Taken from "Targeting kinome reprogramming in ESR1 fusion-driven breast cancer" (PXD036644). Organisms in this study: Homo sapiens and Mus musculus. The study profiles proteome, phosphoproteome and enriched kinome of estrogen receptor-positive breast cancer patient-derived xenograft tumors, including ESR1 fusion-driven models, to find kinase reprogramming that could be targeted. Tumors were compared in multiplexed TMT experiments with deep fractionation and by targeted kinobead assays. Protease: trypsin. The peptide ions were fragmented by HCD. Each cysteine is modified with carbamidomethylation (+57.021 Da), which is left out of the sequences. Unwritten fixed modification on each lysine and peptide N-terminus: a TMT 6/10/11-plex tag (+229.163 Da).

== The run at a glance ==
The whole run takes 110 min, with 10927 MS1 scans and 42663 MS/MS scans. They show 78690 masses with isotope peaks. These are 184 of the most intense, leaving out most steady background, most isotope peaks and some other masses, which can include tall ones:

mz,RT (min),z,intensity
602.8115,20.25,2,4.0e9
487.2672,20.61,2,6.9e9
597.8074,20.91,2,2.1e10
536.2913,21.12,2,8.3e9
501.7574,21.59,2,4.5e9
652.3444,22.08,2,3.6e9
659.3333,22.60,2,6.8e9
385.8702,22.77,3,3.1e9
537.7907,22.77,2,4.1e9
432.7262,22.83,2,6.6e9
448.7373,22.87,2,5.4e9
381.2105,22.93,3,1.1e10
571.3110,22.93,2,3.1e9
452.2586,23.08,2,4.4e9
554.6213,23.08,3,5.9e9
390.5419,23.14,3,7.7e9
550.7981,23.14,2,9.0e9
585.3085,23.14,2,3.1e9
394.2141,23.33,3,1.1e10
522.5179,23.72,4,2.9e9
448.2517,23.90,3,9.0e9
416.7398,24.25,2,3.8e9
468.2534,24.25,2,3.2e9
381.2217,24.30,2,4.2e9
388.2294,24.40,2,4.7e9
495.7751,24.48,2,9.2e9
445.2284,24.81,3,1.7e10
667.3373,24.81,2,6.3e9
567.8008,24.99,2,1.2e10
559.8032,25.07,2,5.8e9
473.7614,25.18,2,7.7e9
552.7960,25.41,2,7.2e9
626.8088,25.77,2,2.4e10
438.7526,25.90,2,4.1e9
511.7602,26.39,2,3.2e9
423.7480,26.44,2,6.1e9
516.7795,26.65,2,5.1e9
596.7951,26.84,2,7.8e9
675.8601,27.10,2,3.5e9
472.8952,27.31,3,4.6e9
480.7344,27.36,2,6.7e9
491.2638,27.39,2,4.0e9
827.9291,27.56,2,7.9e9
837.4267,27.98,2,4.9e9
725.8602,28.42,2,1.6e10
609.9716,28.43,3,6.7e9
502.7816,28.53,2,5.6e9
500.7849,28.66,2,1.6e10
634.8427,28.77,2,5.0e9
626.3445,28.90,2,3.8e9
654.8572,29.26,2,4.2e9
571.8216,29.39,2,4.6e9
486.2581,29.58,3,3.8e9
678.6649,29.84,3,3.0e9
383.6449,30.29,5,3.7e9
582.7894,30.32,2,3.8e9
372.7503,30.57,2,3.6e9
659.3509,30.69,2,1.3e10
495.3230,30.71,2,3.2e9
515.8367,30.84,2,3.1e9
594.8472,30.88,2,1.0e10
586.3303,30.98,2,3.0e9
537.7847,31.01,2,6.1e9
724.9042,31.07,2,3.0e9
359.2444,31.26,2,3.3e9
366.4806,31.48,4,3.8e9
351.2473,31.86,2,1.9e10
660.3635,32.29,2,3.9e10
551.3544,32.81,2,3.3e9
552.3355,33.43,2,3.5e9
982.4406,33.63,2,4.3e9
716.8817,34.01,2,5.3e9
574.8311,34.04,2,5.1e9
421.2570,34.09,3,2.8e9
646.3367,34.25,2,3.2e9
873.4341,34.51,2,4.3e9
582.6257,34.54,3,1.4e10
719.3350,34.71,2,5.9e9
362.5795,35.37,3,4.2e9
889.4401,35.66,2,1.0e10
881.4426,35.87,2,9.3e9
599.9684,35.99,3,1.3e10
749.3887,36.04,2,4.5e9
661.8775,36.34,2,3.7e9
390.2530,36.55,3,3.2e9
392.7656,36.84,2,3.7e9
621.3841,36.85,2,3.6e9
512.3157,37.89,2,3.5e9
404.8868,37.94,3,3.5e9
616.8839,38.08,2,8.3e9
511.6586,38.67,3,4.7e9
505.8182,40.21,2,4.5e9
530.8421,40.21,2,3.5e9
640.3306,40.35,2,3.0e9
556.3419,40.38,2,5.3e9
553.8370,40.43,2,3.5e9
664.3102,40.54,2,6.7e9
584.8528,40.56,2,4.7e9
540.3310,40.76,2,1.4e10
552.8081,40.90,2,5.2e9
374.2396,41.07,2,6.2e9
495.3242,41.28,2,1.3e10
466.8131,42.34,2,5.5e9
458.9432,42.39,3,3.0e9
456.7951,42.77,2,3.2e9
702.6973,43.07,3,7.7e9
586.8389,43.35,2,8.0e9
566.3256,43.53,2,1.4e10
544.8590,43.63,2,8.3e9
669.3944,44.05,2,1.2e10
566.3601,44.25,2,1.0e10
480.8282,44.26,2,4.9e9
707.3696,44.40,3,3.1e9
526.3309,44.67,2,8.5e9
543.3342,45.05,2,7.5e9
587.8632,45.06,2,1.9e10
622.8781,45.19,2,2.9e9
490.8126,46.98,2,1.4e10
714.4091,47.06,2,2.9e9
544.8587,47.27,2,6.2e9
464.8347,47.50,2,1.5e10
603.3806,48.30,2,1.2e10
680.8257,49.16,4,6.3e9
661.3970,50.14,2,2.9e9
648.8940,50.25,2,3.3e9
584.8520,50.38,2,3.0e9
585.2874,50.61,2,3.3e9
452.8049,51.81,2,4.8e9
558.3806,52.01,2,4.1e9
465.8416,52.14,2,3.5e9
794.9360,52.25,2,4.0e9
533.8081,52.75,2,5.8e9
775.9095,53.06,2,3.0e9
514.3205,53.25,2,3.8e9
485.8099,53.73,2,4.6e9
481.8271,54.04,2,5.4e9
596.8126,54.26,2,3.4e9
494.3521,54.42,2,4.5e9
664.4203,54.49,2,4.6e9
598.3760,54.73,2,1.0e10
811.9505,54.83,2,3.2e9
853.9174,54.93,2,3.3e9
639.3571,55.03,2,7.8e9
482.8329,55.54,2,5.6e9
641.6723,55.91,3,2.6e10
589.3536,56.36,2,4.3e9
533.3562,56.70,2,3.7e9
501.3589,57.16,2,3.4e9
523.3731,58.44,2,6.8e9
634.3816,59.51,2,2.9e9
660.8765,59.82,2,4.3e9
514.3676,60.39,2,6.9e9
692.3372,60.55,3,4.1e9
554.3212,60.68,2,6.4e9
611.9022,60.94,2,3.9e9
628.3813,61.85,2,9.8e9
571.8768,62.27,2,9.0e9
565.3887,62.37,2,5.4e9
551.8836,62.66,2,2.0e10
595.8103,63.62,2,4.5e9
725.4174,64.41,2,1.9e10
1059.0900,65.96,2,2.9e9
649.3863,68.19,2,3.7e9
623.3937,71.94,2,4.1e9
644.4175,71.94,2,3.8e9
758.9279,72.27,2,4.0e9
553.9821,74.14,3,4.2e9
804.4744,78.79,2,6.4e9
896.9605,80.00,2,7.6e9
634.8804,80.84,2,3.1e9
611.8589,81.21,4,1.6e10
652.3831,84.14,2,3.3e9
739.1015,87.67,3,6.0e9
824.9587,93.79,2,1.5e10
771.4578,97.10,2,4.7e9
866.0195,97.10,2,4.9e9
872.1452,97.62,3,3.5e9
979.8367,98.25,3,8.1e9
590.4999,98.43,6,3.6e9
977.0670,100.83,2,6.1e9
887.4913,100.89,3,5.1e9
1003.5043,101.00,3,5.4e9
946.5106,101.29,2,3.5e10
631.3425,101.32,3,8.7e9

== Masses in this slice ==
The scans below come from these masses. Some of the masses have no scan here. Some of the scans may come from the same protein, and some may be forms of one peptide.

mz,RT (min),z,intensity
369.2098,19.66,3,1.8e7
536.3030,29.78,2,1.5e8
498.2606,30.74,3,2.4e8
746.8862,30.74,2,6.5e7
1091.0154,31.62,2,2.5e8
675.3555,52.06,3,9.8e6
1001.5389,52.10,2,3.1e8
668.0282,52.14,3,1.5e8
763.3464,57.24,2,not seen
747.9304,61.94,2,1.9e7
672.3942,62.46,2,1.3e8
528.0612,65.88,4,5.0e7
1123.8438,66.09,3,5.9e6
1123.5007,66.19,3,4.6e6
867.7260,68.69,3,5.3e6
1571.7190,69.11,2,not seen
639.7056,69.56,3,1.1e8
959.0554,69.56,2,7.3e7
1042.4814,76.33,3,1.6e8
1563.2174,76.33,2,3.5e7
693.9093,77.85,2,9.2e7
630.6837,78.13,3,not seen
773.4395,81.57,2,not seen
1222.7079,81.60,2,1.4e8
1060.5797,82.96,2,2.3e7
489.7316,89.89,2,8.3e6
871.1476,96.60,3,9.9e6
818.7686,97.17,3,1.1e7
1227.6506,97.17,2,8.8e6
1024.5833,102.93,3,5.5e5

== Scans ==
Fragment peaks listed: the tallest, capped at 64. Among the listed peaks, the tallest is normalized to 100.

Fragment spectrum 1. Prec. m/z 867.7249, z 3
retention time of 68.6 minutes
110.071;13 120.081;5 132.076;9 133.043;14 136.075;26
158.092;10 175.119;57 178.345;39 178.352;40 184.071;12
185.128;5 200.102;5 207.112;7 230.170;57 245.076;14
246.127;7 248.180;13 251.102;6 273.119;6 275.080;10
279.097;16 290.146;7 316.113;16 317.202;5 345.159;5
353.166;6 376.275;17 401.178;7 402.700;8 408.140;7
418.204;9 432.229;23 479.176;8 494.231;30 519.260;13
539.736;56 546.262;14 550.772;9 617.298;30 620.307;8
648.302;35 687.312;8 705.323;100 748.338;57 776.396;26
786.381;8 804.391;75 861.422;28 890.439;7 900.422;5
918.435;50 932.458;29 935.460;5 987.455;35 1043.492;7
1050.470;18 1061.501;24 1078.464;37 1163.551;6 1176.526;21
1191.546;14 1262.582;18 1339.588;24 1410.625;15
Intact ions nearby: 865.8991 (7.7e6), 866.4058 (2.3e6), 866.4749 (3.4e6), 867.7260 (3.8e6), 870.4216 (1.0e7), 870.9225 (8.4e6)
Peak identities: 175.119 y1 +R | 290.146 y2 +D | 418.204 y3 +Q | 546.262 y4 +Q | 617.298 y5 +A | 748.338 y6 +M | 861.422 y7 +I | 932.458 y8 +A | 1061.501 y9 +E | 1176.526 y10 +D | 1339.588 y11 +Y | 1410.625 y12 +A | 317.202 b1 +S | 432.229 b2 +D | 519.260 b3 +S | 648.302 b4 +E | 705.323 b5 +G | 804.391 b6 +V | 918.435 b7 +N | 1078.464 b8 +C | 1191.546 b9 +L | 1262.582 b10 +A | 158.092 y1-NH3 | 273.119 y2-NH3 | 401.178 y3-NH3 | 1043.492 y9-H2O | 687.312 b5-H2O | 786.381 b6-H2O | 900.422 b7-H2O | 620.307 a4 | 776.396 a6 | 890.439 a7 | 1050.470 a8 | 1163.551 a9 | 185.128 int(LA) | 200.102 int(AQ) | 245.076 int(DE) | 251.102 int(YD-CO) | 275.080 int(NC) | 279.097 int(YD) | 316.113 int(DEA) | 345.159 int(CLA) | 408.140 int(YDE) | 479.176 int(AYDE) | 133.043 immonium C(cam) | 136.075 immonium Y | 230.170 cleaved tag
Rank 1: SDSEGVNCLAYDEAIMAQQDR (0.99)
Protein: Ubiquitin thioesterase OTUB1 (OTUB1, Q96FW1)

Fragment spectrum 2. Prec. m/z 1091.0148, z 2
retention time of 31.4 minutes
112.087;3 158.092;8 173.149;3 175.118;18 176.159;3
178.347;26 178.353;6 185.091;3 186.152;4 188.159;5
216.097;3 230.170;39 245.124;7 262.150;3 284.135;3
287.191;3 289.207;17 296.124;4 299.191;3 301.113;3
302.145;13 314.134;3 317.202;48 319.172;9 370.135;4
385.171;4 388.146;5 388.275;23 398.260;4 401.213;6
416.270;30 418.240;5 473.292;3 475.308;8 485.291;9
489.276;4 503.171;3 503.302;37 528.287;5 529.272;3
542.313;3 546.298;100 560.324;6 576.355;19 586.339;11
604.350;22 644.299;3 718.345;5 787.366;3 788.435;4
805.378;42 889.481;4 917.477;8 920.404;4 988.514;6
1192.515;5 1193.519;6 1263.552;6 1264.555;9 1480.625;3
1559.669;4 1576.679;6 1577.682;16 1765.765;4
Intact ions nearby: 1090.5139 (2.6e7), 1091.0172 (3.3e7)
Peak identities: 175.118 y1 +R | 262.150 y2 +S | 319.172 y3 +G | 418.240 y4 +V | 489.276 y5 +A | 546.298 y6 +G | 718.345 y8 +GD | 805.378 y9 +S | 920.404 y10 +D | 1192.515 y13 +GSQ | 1263.552 y14 +A | 1576.679 y17 +PSE | 317.202 b1 +S | 416.270 b2 +V | 503.302 b3 +S | 604.350 b4 +T | 788.435 b6 +PS | 917.477 b7 +E | 988.514 b8 +A | 158.092 y1-NH3 | 245.124 y2-NH3 | 302.145 y3-NH3 | 401.213 y4-NH3 | 528.287 y6-H2O | 529.272 y6-NH3 | 644.299 y7-NH3 | 787.366 y9-H2O | 398.260 b2-H2O | 485.291 b3-H2O | 586.339 b4-H2O | 289.207 a1 | 388.275 a2 | 475.308 a3 | 576.355 a4 | 889.481 a7 | 185.091 int(PS) | 216.097 int(SQ) | 296.124 int(PSE-H2O) | 301.113 int(GDGA) | 314.134 int(PSE) | 385.171 int(PSEA) | 388.146 int(GSQD) | 112.087 immonium R-NH3 | 230.170 cleaved tag | 1193.519 y13 13C | 1264.555 y14 13C | 1577.682 y17 13C
Rank 1: SVSTPSEAGSQDSGDGAVGSR as its M+1 isotope (0.90)
Protein: Cytoplasmic dynein 1 intermediate chain 2 (DYNC1I2, Q13409)

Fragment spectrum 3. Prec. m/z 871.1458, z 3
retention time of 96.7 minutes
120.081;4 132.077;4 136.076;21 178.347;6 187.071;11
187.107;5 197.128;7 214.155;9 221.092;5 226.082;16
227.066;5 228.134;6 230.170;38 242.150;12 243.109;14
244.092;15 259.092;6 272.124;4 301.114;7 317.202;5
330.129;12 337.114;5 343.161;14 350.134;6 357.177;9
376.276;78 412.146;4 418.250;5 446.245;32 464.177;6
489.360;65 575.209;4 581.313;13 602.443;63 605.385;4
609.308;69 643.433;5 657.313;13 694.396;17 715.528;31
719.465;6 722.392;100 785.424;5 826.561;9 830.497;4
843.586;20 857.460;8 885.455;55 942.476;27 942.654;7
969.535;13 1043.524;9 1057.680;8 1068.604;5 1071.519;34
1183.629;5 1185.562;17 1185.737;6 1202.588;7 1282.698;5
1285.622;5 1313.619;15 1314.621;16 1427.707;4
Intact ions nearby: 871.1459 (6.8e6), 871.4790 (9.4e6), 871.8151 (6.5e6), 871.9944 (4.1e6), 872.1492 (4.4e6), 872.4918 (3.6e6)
Peak identities: 376.276 y1 +K | 489.360 y2 +L | 602.443 y3 +L | 715.528 y4 +I | 843.586 y5 +Q | 942.654 y6 +V | 1057.680 y7 +D | 1185.737 y8 +Q | 317.202 b1 +S | 446.245 b2 +E | 609.308 b3 +Y | 722.392 b4 +I | 885.455 b5 +Y | 942.476 b6 +G | 1071.519 b7 +E | 1185.562 b8 +N | 1313.619 b9 +Q | 826.561 y5-NH3 | 418.250 a2 | 581.313 a3 | 694.396 a4 | 857.460 a5 | 1043.524 a7 | 1285.622 a9 | 187.071 int(GE) | 214.155 int(QL-CO) | 221.092 int(YG) | 226.082 int(EN-H2O) | 228.134 int(VQ) | 242.150 int(QL) | 243.109 int(NQ) | 244.092 int(EN) | 301.114 int(GEN) | 343.161 int(QDV) | 350.134 int(YGE) | 357.177 int(LQD) | 464.177 int(YGEN) | 136.076 immonium Y | 230.170 cleaved tag | 1314.621 b9 13C
Rank 1: SEYIYGENQLQDVQILLK (0.99)
Protein: UBX domain-containing protein 2B (UBXN2B, Q14CS0)

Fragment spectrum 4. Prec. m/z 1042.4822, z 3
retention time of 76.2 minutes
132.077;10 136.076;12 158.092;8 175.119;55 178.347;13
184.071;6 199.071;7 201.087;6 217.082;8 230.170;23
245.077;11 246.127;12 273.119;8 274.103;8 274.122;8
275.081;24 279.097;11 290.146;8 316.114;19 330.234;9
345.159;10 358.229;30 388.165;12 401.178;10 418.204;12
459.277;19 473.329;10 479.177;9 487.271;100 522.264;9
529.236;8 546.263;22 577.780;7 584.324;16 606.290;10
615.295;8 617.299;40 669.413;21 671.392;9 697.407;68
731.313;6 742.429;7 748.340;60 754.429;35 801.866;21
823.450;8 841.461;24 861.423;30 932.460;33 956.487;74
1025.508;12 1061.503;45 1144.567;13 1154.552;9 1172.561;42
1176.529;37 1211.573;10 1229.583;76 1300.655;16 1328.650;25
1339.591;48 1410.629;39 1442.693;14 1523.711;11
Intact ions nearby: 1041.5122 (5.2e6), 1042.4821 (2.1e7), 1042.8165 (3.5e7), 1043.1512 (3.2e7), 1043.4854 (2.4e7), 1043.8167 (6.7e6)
Compared with scan 1, the neutral mass is about 524.27 Da heavier. Recurring here: scan 1's y5, y6, y7, y8, y9, y10, y11 and y12. Moved by the same mass: that scan's b1 to 841.461 (b6 here), b2 to 956.487 (b7 here), b4 to 1172.561 (b9 here), b5 to 1229.583 (b10 here), b6 to 1328.650 (b11 here).
Peak identities: 175.119 y1 +R | 290.146 y2 +D | 418.204 y3 +Q | 546.263 y4 +Q | 617.299 y5 +A | 748.340 y6 +M | 861.423 y7 +I | 932.460 y8 +A | 1061.503 y9 +E | 1176.529 y10 +D | 1339.591 y11 +Y | 1410.629 y12 +A | 1523.711 y13 +L | 358.229 b1 +Q | 487.271 b2 +E | 584.324 b3 +P | 697.407 b4 +L | 754.429 b5 +G | 841.461 b6 +S | 956.487 b7 +D | 1172.561 b9 +SE | 1229.583 b10 +G | 1328.650 b11 +V | 1442.693 b12 +N | 158.092 y1-NH3 | 273.119 y2-NH3 | 401.178 y3-NH3 | 529.236 y4-NH3 | 731.313 y6-NH3 | 823.450 b6-H2O | 1025.508 b8-H2O | 1154.552 b9-H2O | 1211.573 b10-H2O | 330.234 a1 | 459.277 a2 | 669.413 a4 | 1144.567 a9 | 1300.655 a11 | 199.071 int(SE-H2O) | 201.087 int(EA) | 217.082 int(SE) | 245.077 int(DE) | 246.127 int(CL-CO) | 274.103 int(SEG) | 274.122 int(CL) | 275.081 int(NC) | 279.097 int(YD) | 316.114 int(DEA) | 345.159 int(CLA) | 388.165 int(NCL) | 479.177 int(AYDE) | 136.076 immonium Y | 230.170 cleaved tag
Rank 1: QEPLGSDSEGVNCLAYDEAIMAQQDR (0.99)
Protein: Ubiquitin thioesterase OTUB1 (OTUB1, Q96FW1)

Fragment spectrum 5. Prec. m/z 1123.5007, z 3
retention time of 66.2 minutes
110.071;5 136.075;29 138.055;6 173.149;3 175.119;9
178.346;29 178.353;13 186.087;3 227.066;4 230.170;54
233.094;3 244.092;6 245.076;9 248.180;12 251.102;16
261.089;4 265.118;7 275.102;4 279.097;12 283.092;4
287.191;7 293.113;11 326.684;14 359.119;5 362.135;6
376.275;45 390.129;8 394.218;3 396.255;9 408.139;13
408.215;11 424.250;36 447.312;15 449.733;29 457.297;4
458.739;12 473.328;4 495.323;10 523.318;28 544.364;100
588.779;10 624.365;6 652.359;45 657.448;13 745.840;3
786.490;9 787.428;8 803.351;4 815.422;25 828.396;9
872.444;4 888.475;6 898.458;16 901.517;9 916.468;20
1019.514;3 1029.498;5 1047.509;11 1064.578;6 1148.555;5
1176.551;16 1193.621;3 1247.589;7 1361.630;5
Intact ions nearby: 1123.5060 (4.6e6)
Peak identities: 376.275 y1 +K | 447.312 y2 +A | 544.364 y3 +P | 657.448 y4 +L | 786.490 y5 +E | 901.517 y6 +D | 1064.578 y7 +Y | 1193.621 y8 +E | 287.191 b1 +G | 424.250 b2 +H | 523.318 b3 +V | 652.359 b4 +E | 326.684 b4 2+ | 815.422 b5 +Y | 408.215 b5 2+ | 916.468 b6 +T | 458.739 b6 2+ | 1047.509 b7 +M | 1176.551 b8 +E | 588.779 b8 2+ | 1247.589 b9 +A | 1361.630 b10 +N | 745.840 b11 2+ +E | 803.351 b12 2+ +D | 898.458 b6-H2O | 449.733 b6-H2O 2+ | 1029.498 b7-H2O | 396.255 a2 | 495.323 a3 | 624.365 a4 | 787.428 a5 | 888.475 a6 | 1019.514 a7 | 1148.555 a8 | 186.087 int(AN) | 227.066 int(ED-H2O) | 233.094 int(TM) | 244.092 int(NE) | 245.076 int(ED) | 251.102 int(DY-CO) | 261.089 int(ME) | 265.118 int(YT) | 275.102 int(EY-H2O) | 279.097 int(DY) | 293.113 int(EY) | 359.119 int(NED) | 362.135 int(TME) | 390.129 int(EDY-H2O) | 408.139 int(EDY) | 110.071 immonium H | 136.075 immonium Y | 230.170 cleaved tag
Rank 1: GHVEYTMEANEDYEDYEYDELPAK (0.90)
Protein: Complement C4-A (C4A, P0C0L4) (or a close relative)

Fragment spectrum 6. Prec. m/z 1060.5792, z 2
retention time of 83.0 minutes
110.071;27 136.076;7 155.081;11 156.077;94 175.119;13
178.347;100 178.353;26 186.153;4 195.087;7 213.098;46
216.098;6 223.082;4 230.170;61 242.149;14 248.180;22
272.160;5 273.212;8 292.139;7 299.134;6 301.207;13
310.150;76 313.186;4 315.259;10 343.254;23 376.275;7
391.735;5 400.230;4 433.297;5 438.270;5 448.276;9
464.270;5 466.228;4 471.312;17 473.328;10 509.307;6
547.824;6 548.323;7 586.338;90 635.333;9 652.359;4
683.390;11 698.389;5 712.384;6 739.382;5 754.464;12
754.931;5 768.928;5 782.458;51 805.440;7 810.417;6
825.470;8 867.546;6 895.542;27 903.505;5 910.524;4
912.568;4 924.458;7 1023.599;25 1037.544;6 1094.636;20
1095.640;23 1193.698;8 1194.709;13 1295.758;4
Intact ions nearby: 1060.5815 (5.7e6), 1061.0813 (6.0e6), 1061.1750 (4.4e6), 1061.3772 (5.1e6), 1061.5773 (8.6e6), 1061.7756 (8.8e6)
Peak identities: 156.077 y1 +H | 213.098 y2 +G | 310.150 y3 +P | 343.254 b1 +I | 471.312 b2 +Q | 586.338 b3 +D | 683.390 b4 +P | 782.458 b5 +V | 895.542 b6 +L | 1023.599 b7 +Q | 1094.636 b8 +A | 1193.698 b9 +V | 195.087 y2-H2O | 292.139 y3-H2O | 315.259 a1 | 754.464 a5 | 867.546 a6 | 155.081 int(PG) | 216.098 int(SQ) | 242.149 int(LQ) | 272.160 int(AVT) | 313.186 int(LQA) | 438.270 int(PVLQ) | 509.307 int(PVLQA) | 110.071 immonium H | 230.170 cleaved tag | 1095.640 b8 13C
Rank 1: IQDPVLQAVTSQTSLPGH (0.99)
Protein: tRNA (guanine-N(7)-)-methyltransferase (METTL1, Q9UBP6)

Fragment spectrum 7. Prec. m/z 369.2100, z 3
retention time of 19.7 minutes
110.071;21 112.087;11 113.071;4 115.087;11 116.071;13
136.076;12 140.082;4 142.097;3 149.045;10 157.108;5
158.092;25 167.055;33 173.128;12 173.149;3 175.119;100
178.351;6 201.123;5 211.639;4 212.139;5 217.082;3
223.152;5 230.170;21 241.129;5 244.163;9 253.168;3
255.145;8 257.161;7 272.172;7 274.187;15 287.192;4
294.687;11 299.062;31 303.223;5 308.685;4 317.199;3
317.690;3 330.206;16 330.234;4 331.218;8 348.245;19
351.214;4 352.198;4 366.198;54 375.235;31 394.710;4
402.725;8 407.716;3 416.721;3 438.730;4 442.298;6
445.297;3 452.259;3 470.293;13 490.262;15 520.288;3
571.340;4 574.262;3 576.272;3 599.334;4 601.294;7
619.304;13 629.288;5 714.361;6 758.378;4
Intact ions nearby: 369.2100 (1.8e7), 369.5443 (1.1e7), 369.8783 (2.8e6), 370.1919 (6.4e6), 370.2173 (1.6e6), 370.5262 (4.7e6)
Peak identities: 175.119 y1 +R | 274.187 y2 +V | 375.235 y3 +T | 490.262 y4 +D | 619.304 y5 +E | 331.218 b1 +T | 244.163 b2 2+ +R | 308.685 b3 2+ +E | 366.198 b4 2+ +D | 416.721 b5 2+ +T | 157.108 y1-H2O | 158.092 y1-NH3 | 257.161 y2-NH3 | 601.294 y5-H2O | 758.378 y6-NH3 | 470.293 b2-NH3 | 599.334 b3-NH3 | 714.361 b4-NH3 | 407.716 b5-H2O 2+ | 303.223 a1 | 173.128 int(TV-CO) | 201.123 int(TV) | 217.082 int(DT) | 112.087 immonium R-NH3 | 230.170 cleaved tag
Rank 1: TREDTVR (0.99)
Protein: Anaphase-promoting complex subunit 2 (ANAPC2, Q9UJX6) (or a close relative)

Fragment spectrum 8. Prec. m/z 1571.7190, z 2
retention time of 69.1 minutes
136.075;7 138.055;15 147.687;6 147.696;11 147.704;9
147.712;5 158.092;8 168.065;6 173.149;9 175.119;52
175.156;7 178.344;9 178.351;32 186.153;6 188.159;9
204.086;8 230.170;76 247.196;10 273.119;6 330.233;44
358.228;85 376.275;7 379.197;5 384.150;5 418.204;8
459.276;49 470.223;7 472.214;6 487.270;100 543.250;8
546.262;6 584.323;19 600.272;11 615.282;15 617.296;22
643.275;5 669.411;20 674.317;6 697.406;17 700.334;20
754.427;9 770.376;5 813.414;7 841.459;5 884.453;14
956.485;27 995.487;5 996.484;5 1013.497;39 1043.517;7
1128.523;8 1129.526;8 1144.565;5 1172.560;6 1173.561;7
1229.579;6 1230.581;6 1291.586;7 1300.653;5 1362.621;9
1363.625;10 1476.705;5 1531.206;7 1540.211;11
Peak identities: 175.119 y1 +R | 418.204 y3 +QD | 546.262 y4 +Q | 617.296 y5 +A | 358.228 b1 +Q | 487.270 b2 +E | 584.323 b3 +P | 697.406 b4 +L | 754.427 b5 +G | 841.459 b6 +S | 956.485 b7 +D | 1043.517 b8 +S | 1172.560 b9 +E | 1229.579 b10 +G | 158.092 y1-NH3 | 273.119 y2-NH3 | 600.272 y5-NH3 | 700.334 y6-CH4SO | 813.414 y7-CH4SO | 884.453 y8-CH4SO | 1013.497 y9-CH4SO | 1128.523 y10-CH4SO | 1291.586 y11-CH4SO | 1362.621 y12-CH4SO | 330.233 a1 | 459.276 a2 | 669.411 a4 | 1144.565 a9 | 470.223 int(PLGSD) | 136.075 immonium Y | 230.170 cleaved tag | 1129.526 y10-CH4SO 13C | 1173.561 b9 13C | 1230.581 b10 13C | 1363.625 y12-CH4SO 13C
Rank 1: QEPLGSDSEGVNCLAYDEAIM(+15.99)AQQDR as its M+1 isotope (0.99)
Protein: Ubiquitin thioesterase OTUB1 (OTUB1, Q96FW1)

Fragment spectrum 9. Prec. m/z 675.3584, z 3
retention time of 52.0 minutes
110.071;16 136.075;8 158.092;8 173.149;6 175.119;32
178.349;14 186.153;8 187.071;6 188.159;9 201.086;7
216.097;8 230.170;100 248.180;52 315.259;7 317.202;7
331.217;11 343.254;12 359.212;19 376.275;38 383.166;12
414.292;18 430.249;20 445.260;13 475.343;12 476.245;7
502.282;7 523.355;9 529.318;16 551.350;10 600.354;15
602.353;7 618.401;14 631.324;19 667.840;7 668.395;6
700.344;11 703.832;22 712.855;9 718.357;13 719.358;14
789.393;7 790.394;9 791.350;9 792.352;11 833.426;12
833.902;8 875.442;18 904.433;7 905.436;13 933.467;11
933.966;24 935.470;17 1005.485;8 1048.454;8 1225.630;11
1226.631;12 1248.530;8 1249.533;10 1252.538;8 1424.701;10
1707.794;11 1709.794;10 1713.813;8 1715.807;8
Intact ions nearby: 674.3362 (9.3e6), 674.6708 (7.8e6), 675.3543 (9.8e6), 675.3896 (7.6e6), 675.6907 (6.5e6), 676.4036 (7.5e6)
Peak identities: 376.275 y1 +K | 618.401 y3 +LE | 1424.701 y10 | 712.855 y10 2+ | 833.426 y13 2+ +AVA | 359.212 b1 +E | 430.249 b2 +A | 529.318 b3 +V | 600.354 b4 +A | 789.393 y12-NH3 2+ | 331.217 a1 | 230.170 cleaved tag
Rank 1: EAVAPVQEESDLEK with a sodium ion in place of a proton (+21.982 Da); the site is not settled (0.40)
Protein: Cytoplasmic dynein 1 intermediate chain 2 (DYNC1I2, Q13409), if the peptide is right

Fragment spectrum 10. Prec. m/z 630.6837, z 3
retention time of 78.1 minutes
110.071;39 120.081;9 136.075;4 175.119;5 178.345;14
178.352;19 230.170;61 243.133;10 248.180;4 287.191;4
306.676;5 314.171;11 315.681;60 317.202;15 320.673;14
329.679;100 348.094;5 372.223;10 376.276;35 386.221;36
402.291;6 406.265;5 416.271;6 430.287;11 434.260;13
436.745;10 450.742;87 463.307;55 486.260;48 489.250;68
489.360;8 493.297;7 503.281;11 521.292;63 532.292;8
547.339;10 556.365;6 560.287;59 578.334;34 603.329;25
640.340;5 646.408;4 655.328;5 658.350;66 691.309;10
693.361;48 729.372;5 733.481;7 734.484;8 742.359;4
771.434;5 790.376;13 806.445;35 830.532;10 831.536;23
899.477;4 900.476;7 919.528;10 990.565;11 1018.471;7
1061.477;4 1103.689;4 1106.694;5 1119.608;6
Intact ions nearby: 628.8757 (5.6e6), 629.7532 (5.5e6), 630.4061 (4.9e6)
Peak identities: 376.276 y1 +K | 463.307 y2 +S | 578.334 y3 +D | 693.361 y4 +D | 806.445 y5 +L | 919.528 y6 +L | 990.565 y7 +A | 1119.608 y8 +E | 287.191 b1 +G | 434.260 b2 +F | 521.292 b3 +S | 658.350 b4 +H | 329.679 b4 2+ | 771.434 b5 +L | 386.221 b5 2+ | 900.476 b6 +E | 450.742 b6 2+ | 486.260 b7 2+ +A | 503.281 b3-H2O | 640.340 b4-H2O | 320.673 b4-H2O 2+ | 406.265 a2 | 493.297 a3 | 243.133 int(LE) | 314.171 int(LEA) | 110.071 immonium H | 120.081 immonium F | 230.170 cleaved tag
Rank 1: GFSHLEALLDDSK (0.99)
Protein: Ubiquitin thioesterase OTUB1 (OTUB1, Q96FW1)

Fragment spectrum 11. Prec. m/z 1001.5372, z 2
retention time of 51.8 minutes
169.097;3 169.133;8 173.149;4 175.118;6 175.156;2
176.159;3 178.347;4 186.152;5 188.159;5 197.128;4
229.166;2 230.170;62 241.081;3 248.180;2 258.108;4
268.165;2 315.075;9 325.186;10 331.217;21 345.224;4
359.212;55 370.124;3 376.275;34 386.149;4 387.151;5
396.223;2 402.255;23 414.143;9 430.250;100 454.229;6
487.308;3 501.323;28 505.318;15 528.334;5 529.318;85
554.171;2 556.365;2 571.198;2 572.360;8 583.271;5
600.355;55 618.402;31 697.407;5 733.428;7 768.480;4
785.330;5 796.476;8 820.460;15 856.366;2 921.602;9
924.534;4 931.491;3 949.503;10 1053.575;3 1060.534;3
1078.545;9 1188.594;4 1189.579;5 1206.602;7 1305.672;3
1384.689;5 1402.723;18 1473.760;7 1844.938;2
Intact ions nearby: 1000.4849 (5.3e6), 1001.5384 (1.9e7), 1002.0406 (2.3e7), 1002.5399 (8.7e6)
Peak identities: 376.275 y1 +K | 505.318 y2 +E | 618.402 y3 +L | 733.428 y4 +D | 820.460 y5 +S | 949.503 y6 +E | 1078.545 y7 +E | 1206.602 y8 +Q | 1305.672 y9 +V | 1402.723 y10 +P | 1473.760 y11 +A | 359.212 b1 +E | 430.250 b2 +A | 529.318 b3 +V | 600.355 b4 +A | 697.407 b5 +P | 796.476 b6 +V | 924.534 b7 +Q | 1053.575 b8 +E | 1384.689 b11 +ESD | 487.308 y2-H2O | 931.491 y6-H2O | 1060.534 y7-H2O | 1188.594 y8-H2O | 1189.579 y8-NH3 | 331.217 a1 | 402.255 a2 | 501.323 a3 | 572.360 a4 | 768.480 a6 | 169.097 int(AP) | 169.133 int(PV-CO) | 197.128 int(PV) | 258.108 int(QE) | 268.165 int(VAP) | 325.186 int(PVQ) | 387.151 int(QEE) | 396.223 int(APVQ) | 454.229 int(PVQE) | 583.271 int(PVQEE) | 230.170 cleaved tag
Rank 1: EAVAPVQEESDLEK (0.99)
Protein: Cytoplasmic dynein 1 intermediate chain 2 (DYNC1I2, Q13409)

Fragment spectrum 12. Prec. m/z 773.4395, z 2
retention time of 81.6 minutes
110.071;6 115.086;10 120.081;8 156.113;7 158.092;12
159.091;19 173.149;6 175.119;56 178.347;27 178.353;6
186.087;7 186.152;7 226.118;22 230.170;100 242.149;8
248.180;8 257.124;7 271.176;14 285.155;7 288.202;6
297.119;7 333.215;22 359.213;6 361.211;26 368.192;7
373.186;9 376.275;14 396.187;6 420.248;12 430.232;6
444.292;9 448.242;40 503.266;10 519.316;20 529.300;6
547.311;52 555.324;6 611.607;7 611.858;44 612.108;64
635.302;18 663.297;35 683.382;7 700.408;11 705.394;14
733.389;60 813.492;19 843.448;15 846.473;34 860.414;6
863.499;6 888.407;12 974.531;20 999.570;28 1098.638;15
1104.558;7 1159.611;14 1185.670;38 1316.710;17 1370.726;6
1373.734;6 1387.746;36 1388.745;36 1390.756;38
Peak identities: 175.119 y1 +R | 288.202 y2 +L | 444.292 y4 +GV | 700.408 y6 +QQ | 813.492 y7 +L | 999.570 y8 +W | 1098.638 y9 +V | 1185.670 y10 +S | 361.211 b1 +M | 448.242 b2 +S | 547.311 b3 +V | 733.389 b4 +W | 846.473 b5 +L | 974.531 b6 +Q | 1159.611 b8 +QG | 158.092 y1-NH3 | 271.176 y2-NH3 | 555.324 y5-NH3 | 683.382 y6-NH3 | 430.232 b2-H2O | 529.300 b3-H2O | 333.215 a1 | 420.248 a2 | 519.316 a3 | 705.394 a4 | 186.087 int(QG) | 242.149 int(LQ) | 257.124 int(QQ) | 285.155 int(QGV) | 373.186 int(SVW) | 159.091 immonium W | 230.170 cleaved tag
Rank 1: MSVWLQQGVLR (0.99)
Protein: Anaphase-promoting complex subunit 2 (ANAPC2, Q9UJX6)

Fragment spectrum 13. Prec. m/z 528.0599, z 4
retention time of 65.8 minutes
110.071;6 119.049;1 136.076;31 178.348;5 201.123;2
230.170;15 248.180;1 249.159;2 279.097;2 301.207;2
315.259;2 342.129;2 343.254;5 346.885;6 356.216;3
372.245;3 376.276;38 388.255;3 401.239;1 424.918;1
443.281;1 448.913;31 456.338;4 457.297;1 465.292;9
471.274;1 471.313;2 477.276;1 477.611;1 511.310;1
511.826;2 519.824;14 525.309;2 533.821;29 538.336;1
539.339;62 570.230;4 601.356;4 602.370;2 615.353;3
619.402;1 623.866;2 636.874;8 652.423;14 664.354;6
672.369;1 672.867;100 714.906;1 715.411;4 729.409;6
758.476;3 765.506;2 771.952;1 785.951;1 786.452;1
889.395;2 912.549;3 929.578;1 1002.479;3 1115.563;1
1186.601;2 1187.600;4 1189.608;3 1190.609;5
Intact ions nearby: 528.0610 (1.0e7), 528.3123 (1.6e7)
Peak identities: 376.276 y1 +K | 539.339 y2 +Y | 652.423 y3 +L | 765.506 y4 +I | 343.254 b1 +L | 456.338 b2 +L | 619.402 b3 +Y | 388.255 b4 2+ +R | 929.578 b6 +PG | 465.292 b6 2+ | 533.821 b7 2+ +H | 356.216 b7 3+ | 615.353 b8 2+ +Y | 672.867 b9 2+ +D | 448.913 b9 3+ | 729.409 b10 2+ +I | 785.951 b11 2+ +L | 758.476 b4-NH3 | 912.549 b6-NH3 | 525.309 b7-NH3 2+ | 664.354 b9-NH3 2+ | 315.259 a1 | 279.097 int(YD) | 570.230 int(PGHYD) | 110.071 immonium H | 136.076 immonium Y | 230.170 cleaved tag | 786.452 b11 2+ 13C
Rank 1: LLYRPGHYDILYK (0.99)
Protein: Ubiquitin thioesterase OTUB1 (OTUB1, Q96FW1)

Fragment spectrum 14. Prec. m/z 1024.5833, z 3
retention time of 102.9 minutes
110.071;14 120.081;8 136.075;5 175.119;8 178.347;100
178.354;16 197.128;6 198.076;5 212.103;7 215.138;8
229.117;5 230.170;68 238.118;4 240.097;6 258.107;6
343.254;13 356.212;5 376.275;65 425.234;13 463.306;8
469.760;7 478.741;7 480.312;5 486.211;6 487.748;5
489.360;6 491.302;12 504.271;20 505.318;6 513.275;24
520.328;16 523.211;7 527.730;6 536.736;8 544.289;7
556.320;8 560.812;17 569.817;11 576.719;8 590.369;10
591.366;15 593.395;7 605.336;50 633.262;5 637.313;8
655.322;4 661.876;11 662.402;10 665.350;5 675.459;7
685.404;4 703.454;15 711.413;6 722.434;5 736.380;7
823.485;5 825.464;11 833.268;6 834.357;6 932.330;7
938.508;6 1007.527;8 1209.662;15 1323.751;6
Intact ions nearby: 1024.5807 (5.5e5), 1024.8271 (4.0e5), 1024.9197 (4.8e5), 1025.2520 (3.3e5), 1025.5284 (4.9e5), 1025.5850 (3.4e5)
Peak identities: 376.275 y1 +K | 463.306 y2 +S | 520.328 y3 +G | 591.366 y4 +A | 662.402 y5 +A | 825.464 y6 +Y | 343.254 b1 +L | 480.312 b2 +H | 593.395 b3 +L | 722.434 b4 +E | 823.485 b5 +T | 938.508 b6 +D | 469.760 b6 2+ | 513.275 b7 2+ +S | 569.817 b8 2+ +L | 1209.662 b9 +A | 605.336 b9 2+ | 661.876 b10 2+ +L | 711.413 b11 2+ +V | 1007.527 b7-H2O | 504.271 b7-H2O 2+ | 560.812 b8-H2O 2+ | 229.117 int(LD) | 110.071 immonium H | 136.075 immonium Y | 230.170 cleaved tag
Rank 1: LHLETDSLALVALGALDTALYAAGSK (0.99)
Protein: Complement C4-A (C4A, P0C0L4) (or a close relative)

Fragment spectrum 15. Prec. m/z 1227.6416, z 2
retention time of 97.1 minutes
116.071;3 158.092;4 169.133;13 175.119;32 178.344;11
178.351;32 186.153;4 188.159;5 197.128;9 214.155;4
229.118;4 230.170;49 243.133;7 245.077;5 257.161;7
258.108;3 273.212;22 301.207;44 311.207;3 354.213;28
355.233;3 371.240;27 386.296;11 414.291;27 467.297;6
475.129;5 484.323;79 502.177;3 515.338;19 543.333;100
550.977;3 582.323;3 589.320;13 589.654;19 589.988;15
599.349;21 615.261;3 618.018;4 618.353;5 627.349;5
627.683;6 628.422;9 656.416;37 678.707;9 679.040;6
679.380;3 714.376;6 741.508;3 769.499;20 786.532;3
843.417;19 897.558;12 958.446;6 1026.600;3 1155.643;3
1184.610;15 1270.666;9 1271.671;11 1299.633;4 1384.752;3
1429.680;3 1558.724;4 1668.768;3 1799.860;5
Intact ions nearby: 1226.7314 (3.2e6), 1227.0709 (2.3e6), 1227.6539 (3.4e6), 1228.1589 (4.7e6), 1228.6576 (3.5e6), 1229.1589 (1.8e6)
Peak identities: 175.119 y1 +R | 371.240 y3 +PV | 484.323 y4 +I | 599.349 y5 +D | 714.376 y6 +D | 843.417 y7 +E | 958.446 y8 +D | 1184.610 y10 +LI | 1299.633 y11 +D | 301.207 b1 +A | 414.291 b2 +L | 543.333 b3 +E | 656.416 b4 +I | 769.499 b5 +L | 897.558 b6 +Q | 1026.600 b7 +E | 1155.643 b8 +E | 1270.666 b9 +D | 158.092 y1-NH3 | 257.161 y2-NH3 | 354.213 y3-NH3 | 467.297 y4-NH3 | 582.323 y5-NH3 | 1668.768 y14-NH3 | 273.212 a1 | 386.296 a2 | 515.338 a3 | 628.422 a4 | 741.508 a5 | 169.133 int(PV-CO) | 197.128 int(PV) | 229.118 int(DL) | 243.133 int(LE) | 245.077 int(ED) | 258.108 int(QE) | 355.233 int(ILQ) | 475.129 int(DEDD) | 502.177 int(QEED) | 230.170 cleaved tag | 1271.671 b9 13C
Rank 1: ALEILQEEDLIDEDDIPVR (0.99)
Protein: Complement C4-A (C4A, P0C0L4) (or a close relative)

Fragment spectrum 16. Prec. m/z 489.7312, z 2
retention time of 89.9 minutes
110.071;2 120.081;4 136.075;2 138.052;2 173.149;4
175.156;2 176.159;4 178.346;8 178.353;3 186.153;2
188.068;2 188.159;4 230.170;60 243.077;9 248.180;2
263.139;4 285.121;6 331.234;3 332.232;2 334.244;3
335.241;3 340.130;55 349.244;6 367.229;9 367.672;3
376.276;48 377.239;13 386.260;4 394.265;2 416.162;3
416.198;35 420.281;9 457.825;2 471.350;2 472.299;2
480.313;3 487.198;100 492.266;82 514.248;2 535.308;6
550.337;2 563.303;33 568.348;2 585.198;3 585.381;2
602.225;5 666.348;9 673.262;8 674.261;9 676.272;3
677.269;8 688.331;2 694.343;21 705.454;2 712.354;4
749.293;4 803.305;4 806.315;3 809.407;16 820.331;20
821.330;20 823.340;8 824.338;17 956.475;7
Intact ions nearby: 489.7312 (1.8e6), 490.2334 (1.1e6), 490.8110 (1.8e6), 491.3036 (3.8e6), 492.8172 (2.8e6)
Peak identities: nothing assigned
Rank 1: unassigned

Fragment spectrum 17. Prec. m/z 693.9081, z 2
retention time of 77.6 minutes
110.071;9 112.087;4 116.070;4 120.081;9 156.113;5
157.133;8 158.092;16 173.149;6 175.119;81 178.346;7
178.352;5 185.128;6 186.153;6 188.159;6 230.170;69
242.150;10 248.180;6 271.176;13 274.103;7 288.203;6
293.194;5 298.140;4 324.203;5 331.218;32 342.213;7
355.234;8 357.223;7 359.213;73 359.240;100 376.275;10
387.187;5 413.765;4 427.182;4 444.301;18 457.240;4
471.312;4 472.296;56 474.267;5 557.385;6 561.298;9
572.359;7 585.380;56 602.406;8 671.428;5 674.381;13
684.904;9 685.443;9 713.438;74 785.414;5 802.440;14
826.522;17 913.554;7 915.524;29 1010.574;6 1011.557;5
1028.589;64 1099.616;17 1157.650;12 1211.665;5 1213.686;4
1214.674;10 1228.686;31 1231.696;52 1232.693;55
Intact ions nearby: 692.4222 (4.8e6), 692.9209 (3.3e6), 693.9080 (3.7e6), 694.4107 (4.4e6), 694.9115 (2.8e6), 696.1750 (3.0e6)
Peak identities: 175.119 y1 +R | 288.203 y2 +L | 359.240 y3 +A | 474.267 y4 +D | 561.298 y5 +S | 674.381 y6 +L | 802.440 y7 +Q | 915.524 y8 +L | 359.213 b1 +E | 472.296 b2 +I | 585.380 b3 +L | 713.438 b4 +Q | 826.522 b5 +L | 913.554 b6 +S | 1028.589 b7 +D | 1099.616 b8 +A | 158.092 y1-NH3 | 271.176 y2-NH3 | 342.213 y3-NH3 | 457.240 y4-NH3 | 785.414 y7-NH3 | 1010.574 b7-H2O | 1011.557 b7-NH3 | 331.218 a1 | 444.301 a2 | 557.385 a3 | 685.443 a4 | 684.904 prec-H2O 2+ | 157.133 int(AL-CO) | 185.128 int(AL) | 242.150 int(LQ) | 274.103 int(SDA) | 355.234 int(ILQ) | 387.187 int(LSDA) | 112.087 immonium R-NH3 | 230.170 cleaved tag
Rank 1: EILQLSDALR (0.99)
Protein: Cysteine--tRNA ligase, cytoplasmic (CARS1, P49589)

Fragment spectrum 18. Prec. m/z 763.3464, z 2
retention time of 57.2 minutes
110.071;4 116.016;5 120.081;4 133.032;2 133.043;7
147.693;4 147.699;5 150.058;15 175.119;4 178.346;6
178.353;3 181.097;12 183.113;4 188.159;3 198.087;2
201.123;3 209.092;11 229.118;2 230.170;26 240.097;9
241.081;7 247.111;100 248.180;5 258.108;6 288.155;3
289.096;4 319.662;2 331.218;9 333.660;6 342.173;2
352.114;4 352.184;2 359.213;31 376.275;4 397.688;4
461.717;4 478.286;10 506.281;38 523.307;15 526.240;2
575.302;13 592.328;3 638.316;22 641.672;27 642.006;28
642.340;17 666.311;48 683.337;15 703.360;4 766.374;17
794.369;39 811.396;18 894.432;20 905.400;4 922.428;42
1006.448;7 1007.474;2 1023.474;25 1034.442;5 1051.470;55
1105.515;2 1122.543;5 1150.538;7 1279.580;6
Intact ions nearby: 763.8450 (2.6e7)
Peak identities: 150.058 y1 +M | 247.111 y2 +P | 359.213 b1 +E | 506.281 b2 +F | 666.311 b3 +C | 794.369 b4 +Q | 922.428 b5 +Q | 1051.470 b6 +E | 1150.538 b7 +V | 1279.580 b8 +E | 905.400 b5-NH3 | 1034.442 b6-NH3 | 331.218 a1 | 478.286 a2 | 638.316 a3 | 766.374 a4 | 894.432 a5 | 1023.474 a6 | 1122.543 a7 | 201.123 int(EV-CO) | 229.118 int(EV) | 240.097 int(QE-H2O) | 258.108 int(QE) | 289.096 int(CQ) | 120.081 immonium F | 133.043 immonium C(cam) | 230.170 cleaved tag
Rank 1: EFCQQEVEPM (0.99)
Protein: Ubiquitin thioesterase OTUB1 (OTUB1, Q96FW1)

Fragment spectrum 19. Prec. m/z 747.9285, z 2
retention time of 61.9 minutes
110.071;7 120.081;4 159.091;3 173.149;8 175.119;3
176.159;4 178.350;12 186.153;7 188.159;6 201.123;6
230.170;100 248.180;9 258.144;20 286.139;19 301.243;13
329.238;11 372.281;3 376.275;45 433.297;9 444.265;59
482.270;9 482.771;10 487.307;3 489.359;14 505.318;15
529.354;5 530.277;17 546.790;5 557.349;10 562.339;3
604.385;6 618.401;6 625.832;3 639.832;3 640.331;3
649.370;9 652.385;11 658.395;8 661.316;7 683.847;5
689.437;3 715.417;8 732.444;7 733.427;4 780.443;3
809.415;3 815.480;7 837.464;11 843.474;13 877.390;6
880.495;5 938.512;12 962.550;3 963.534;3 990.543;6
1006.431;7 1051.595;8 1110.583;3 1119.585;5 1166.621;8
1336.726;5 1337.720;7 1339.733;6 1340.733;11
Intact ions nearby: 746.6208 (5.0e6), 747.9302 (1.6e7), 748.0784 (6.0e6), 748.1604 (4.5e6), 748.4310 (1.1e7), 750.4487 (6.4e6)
Peak identities: 376.275 y1 +K | 505.318 y2 +E | 652.385 y3 +F | 780.443 y4 +Q | 837.464 y5 +G | 938.512 y6 +T | 1051.595 y7 +I | 1166.621 y8 +D | 329.238 b1 +V | 444.265 b2 +D | 557.349 b3 +I | 658.395 b4 +T | 715.417 b5 +G | 843.474 b6 +Q | 990.543 b7 +F | 1119.585 b8 +E | 487.307 y2-H2O | 301.243 a1 | 529.354 a3 | 815.480 a6 | 962.550 a7 | 120.081 immonium F | 230.170 cleaved tag
Rank 1: VDITGQFEK (0.99)
Protein: Cysteine--tRNA ligase, cytoplasmic (CARS1, P49589)

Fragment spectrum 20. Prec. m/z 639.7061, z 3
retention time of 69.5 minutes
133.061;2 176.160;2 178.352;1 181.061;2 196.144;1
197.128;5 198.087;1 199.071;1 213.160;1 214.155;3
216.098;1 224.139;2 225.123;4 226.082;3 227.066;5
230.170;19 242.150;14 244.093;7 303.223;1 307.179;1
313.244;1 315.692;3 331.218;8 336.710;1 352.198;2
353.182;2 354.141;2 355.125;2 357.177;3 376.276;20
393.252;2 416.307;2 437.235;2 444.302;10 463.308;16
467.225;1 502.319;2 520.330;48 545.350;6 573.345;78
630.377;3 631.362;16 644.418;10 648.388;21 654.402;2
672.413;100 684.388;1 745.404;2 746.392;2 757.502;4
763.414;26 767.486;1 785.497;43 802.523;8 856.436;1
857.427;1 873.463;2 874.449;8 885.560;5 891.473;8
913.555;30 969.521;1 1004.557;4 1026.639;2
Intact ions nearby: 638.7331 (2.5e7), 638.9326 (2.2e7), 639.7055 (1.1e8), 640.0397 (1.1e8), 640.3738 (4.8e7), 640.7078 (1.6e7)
Peak identities: 376.276 y1 +K | 463.308 y2 +S | 520.330 y3 +G | 648.388 y4 +Q | 763.414 y5 +D | 891.473 y6 +Q | 1004.557 y7 +L | 331.218 b1 +T | 444.302 b2 +I | 573.345 b3 +E | 672.413 b4 +V | 785.497 b5 +L | 913.555 b6 +Q | 1026.639 b7 +L | 502.319 y3-H2O | 630.377 y4-H2O | 631.362 y4-NH3 | 315.692 y4-H2O 2+ | 745.404 y5-H2O | 746.392 y5-NH3 | 873.463 y6-H2O | 874.449 y6-NH3 | 437.235 y6-H2O 2+ | 654.402 b4-H2O | 767.486 b5-H2O | 303.223 a1 | 416.307 a2 | 545.350 a3 | 644.418 a4 | 757.502 a5 | 885.560 a6 | 213.160 int(VL) | 214.155 int(LQ-CO) | 216.098 int(QD-CO) | 242.150 int(LQ) | 244.093 int(QD) | 357.177 int(LQD) | 230.170 cleaved tag
Rank 1: TIEVLQLQDQGSK (0.99)
Protein: Large ribosomal subunit protein mL48 (MRPL48, Q96GC5)

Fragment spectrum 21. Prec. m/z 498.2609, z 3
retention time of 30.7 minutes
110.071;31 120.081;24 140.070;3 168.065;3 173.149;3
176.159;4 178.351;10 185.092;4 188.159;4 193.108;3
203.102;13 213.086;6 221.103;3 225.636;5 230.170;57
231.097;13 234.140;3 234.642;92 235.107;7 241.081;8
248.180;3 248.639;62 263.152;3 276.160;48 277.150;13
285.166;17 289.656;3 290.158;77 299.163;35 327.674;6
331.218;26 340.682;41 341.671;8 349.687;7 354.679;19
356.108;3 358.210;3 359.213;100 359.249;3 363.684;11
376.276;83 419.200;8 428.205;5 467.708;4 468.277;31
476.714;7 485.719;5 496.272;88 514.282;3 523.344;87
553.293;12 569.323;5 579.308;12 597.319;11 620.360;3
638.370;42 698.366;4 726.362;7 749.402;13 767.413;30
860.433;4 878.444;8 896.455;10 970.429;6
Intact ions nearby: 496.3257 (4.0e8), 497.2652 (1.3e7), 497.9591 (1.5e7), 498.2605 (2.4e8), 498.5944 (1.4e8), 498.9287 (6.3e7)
Peak identities: 376.276 y1 +K | 523.344 y2 +F | 638.370 y3 +D | 767.413 y4 +E | 896.455 y5 +E | 359.213 b1 +E | 496.272 b2 +H | 248.639 b2 2+ | 597.319 b3 +T | 299.163 b3 2+ | 726.362 b4 +E | 363.684 b4 2+ | 428.205 b5 2+ +E | 970.429 b6 +D | 485.719 b6 2+ | 359.249 y1-NH3 | 620.360 y3-H2O | 749.402 y4-H2O | 878.444 y5-H2O | 579.308 b3-H2O | 290.158 b3-H2O 2+ | 354.679 b4-H2O 2+ | 419.200 b5-H2O 2+ | 476.714 b6-H2O 2+ | 331.218 a1 | 468.277 a2 | 569.323 a3 | 698.366 a4 | 203.102 int(TE-CO) | 213.086 int(TE-H2O) | 231.097 int(TE) | 110.071 immonium H | 120.081 immonium F | 230.170 cleaved tag
Rank 1: EHTEEDFK (0.99)
Protein: Large ribosomal subunit protein mL48 (MRPL48, Q96GC5)

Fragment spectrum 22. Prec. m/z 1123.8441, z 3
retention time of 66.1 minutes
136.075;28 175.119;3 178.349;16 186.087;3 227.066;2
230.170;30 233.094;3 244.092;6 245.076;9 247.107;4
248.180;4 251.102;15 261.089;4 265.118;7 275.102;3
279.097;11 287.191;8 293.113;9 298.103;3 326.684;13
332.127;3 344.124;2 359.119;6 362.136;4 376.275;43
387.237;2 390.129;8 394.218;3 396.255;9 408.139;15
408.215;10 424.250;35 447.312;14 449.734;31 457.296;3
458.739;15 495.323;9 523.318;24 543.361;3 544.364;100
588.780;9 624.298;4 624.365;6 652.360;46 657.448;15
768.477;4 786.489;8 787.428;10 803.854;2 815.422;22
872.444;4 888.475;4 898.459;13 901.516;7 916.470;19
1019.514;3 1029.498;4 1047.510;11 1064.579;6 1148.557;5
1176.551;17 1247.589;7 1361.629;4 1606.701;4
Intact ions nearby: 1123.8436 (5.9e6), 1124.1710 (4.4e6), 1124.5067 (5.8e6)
Peak identities: 376.275 y1 +K | 447.312 y2 +A | 544.364 y3 +P | 657.448 y4 +L | 786.489 y5 +E | 901.516 y6 +D | 1064.579 y7 +Y | 287.191 b1 +G | 424.250 b2 +H | 523.318 b3 +V | 652.360 b4 +E | 326.684 b4 2+ | 815.422 b5 +Y | 408.215 b5 2+ | 916.470 b6 +T | 458.739 b6 2+ | 1047.510 b7 +M | 1176.551 b8 +E | 588.780 b8 2+ | 1247.589 b9 +A | 624.298 b9 2+ | 1361.629 b10 +N | 768.477 y5-H2O | 898.459 b6-H2O | 449.734 b6-H2O 2+ | 1029.498 b7-H2O | 396.255 a2 | 495.323 a3 | 624.365 a4 | 787.428 a5 | 888.475 a6 | 1019.514 a7 | 1148.557 a8 | 186.087 int(AN) | 227.066 int(ED-H2O) | 233.094 int(TM) | 244.092 int(NE) | 245.076 int(ED) | 247.107 int(YT-H2O) | 251.102 int(DY-CO) | 261.089 int(ME) | 265.118 int(YT) | 275.102 int(EY-H2O) | 279.097 int(DY) | 293.113 int(EY) | 332.127 int(MEA) | 344.124 int(TME-H2O) | 359.119 int(NED) | 362.136 int(TME) | 390.129 int(EDY-H2O) | 408.139 int(EDY) | 136.075 immonium Y | 230.170 cleaved tag
Rank 1: GHVEYTMEANEDYEDYEYDELPAK as its M+1 isotope (0.98)
Protein: Complement C4-A (C4A, P0C0L4) (or a close relative)

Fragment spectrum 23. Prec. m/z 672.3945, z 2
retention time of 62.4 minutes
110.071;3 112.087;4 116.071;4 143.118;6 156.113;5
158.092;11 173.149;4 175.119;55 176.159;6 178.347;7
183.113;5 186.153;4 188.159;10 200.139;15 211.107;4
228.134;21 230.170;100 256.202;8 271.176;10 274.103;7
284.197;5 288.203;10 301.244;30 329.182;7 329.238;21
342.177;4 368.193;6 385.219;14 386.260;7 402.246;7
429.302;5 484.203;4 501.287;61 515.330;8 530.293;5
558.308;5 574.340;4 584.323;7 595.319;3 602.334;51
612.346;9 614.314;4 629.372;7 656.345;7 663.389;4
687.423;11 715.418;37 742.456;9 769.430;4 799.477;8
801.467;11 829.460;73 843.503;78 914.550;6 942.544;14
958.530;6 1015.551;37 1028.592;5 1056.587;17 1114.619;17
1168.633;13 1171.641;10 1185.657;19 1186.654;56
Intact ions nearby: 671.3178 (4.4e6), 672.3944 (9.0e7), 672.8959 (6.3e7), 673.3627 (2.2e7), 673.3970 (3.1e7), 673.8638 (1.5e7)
Peak identities: 175.119 y1 +R | 288.203 y2 +L | 402.246 y3 +N | 515.330 y4 +L | 629.372 y5 +N | 742.456 y6 +L | 843.503 y7 +T | 958.530 y8 +D | 1015.551 y9 +G | 329.238 b1 +V | 386.260 b2 +G | 501.287 b3 +D | 602.334 b4 +T | 715.418 b5 +L | 829.460 b6 +N | 942.544 b7 +L | 1056.587 b8 +N | 158.092 y1-NH3 | 271.176 y2-NH3 | 385.219 y3-NH3 | 612.346 y5-NH3 | 584.323 b4-H2O | 301.244 a1 | 574.340 a4 | 687.423 a5 | 801.467 a6 | 914.550 a7 | 1028.592 a8 | 663.389 prec-H2O 2+ | 200.139 int(LN-CO) | 228.134 int(LN) | 274.103 int(GDT) | 329.182 int(TLN) | 342.177 int(NLN) | 112.087 immonium R-NH3 | 230.170 cleaved tag
Rank 1: VGDTLNLNLR (0.99)
Protein: Complement C4-A (C4A, P0C0L4) (or a close relative)

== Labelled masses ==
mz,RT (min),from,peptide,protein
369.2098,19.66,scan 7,TREDTVR,ANAPC2 (or a close relative)
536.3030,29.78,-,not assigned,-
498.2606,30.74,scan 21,EHTEEDFK,MRPL48
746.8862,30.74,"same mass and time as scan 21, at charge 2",EHTEEDFK,MRPL48
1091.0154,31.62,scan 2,SVSTPSEAGSQDSGDGAVGSR as its M+1 isotope,DYNC1I2
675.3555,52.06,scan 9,"EAVAPVQEESDLEK and a sodium ion in place of a proton (+21.982 Da), position not fixed by the fragments (only a guess)","DYNC1I2, if the peptide is right"
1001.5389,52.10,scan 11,EAVAPVQEESDLEK,DYNC1I2
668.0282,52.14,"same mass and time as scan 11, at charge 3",EAVAPVQEESDLEK,DYNC1I2
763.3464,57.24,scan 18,EFCQQEVEPM,OTUB1
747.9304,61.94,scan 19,VDITGQFEK,CARS1
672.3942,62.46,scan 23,VGDTLNLNLR,C4A (or a close relative)
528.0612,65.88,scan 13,LLYRPGHYDILYK,OTUB1
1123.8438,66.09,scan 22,GHVEYTMEANEDYEDYEYDELPAK as its M+1 isotope,C4A (or a close relative)
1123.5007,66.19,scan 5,GHVEYTMEANEDYEDYEYDELPAK,C4A (or a close relative)
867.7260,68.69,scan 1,SDSEGVNCLAYDEAIMAQQDR,OTUB1
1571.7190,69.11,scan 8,QEPLGSDSEGVNCLAYDEAIM(+15.99)AQQDR as its M+1 isotope,OTUB1
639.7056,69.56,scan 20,TIEVLQLQDQGSK,MRPL48
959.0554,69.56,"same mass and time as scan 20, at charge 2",TIEVLQLQDQGSK,MRPL48
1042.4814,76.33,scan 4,QEPLGSDSEGVNCLAYDEAIMAQQDR,OTUB1
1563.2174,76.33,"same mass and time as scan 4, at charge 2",QEPLGSDSEGVNCLAYDEAIMAQQDR,OTUB1
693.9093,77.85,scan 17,EILQLSDALR,CARS1
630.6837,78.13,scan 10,GFSHLEALLDDSK,OTUB1
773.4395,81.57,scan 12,MSVWLQQGVLR,ANAPC2
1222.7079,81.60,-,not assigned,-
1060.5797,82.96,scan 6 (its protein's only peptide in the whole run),IQDPVLQAVTSQTSLPGH,METTL1 (rests on one peptide)
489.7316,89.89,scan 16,not assigned,-
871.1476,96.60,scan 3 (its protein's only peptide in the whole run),SEYIYGENQLQDVQILLK,UBXN2B (rests on one peptide)
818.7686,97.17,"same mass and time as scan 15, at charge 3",ALEILQEEDLIDEDDIPVR,C4A (or a close relative)
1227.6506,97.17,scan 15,ALEILQEEDLIDEDDIPVR,C4A (or a close relative)
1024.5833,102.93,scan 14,LHLETDSLALVALGALDTALYAAGSK,C4A (or a close relative)

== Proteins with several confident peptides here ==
- Scans 1, 4, 8, 10, 13 and 18: 5 peptides of Ubiquitin thioesterase OTUB1 (OTUB1, Q96FW1). These scans cover residues 11-36, 97-109, 202-211 and 259-271 of its 271 residues.
- Scans 2 and 11: 2 peptides of Cytoplasmic dynein 1 intermediate chain 2 (DYNC1I2, Q13409). These scans cover residues 42-55 and 92-112 of its 638 residues. Scan 9 may belong here too.
- Scans 5, 14, 15, 22 and 23: 4 peptides of Complement C4-A (C4A, P0C0L4). These scans cover residues 485-494, 589-614, 757-775 and 1405-1428 of its 1744 residues. Each could also come from a close relative.
- Scans 7 and 12: 2 peptides of Anaphase-promoting complex subunit 2 (ANAPC2, Q9UJX6). These scans cover residues 430-436 and 696-706 of its 822 residues. 1 of the peptides could also come from a close relative.
- Scans 17 and 19: 2 peptides of Cysteine--tRNA ligase, cytoplasmic (CARS1, P49589). These scans cover residues 474-482 and 609-618 of its 748 residues.
- Scans 20 and 21: 2 peptides of Large ribosomal subunit protein mL48 (MRPL48, Q96GC5). These scans cover residues 131-143 and 188-195 of its 212 residues.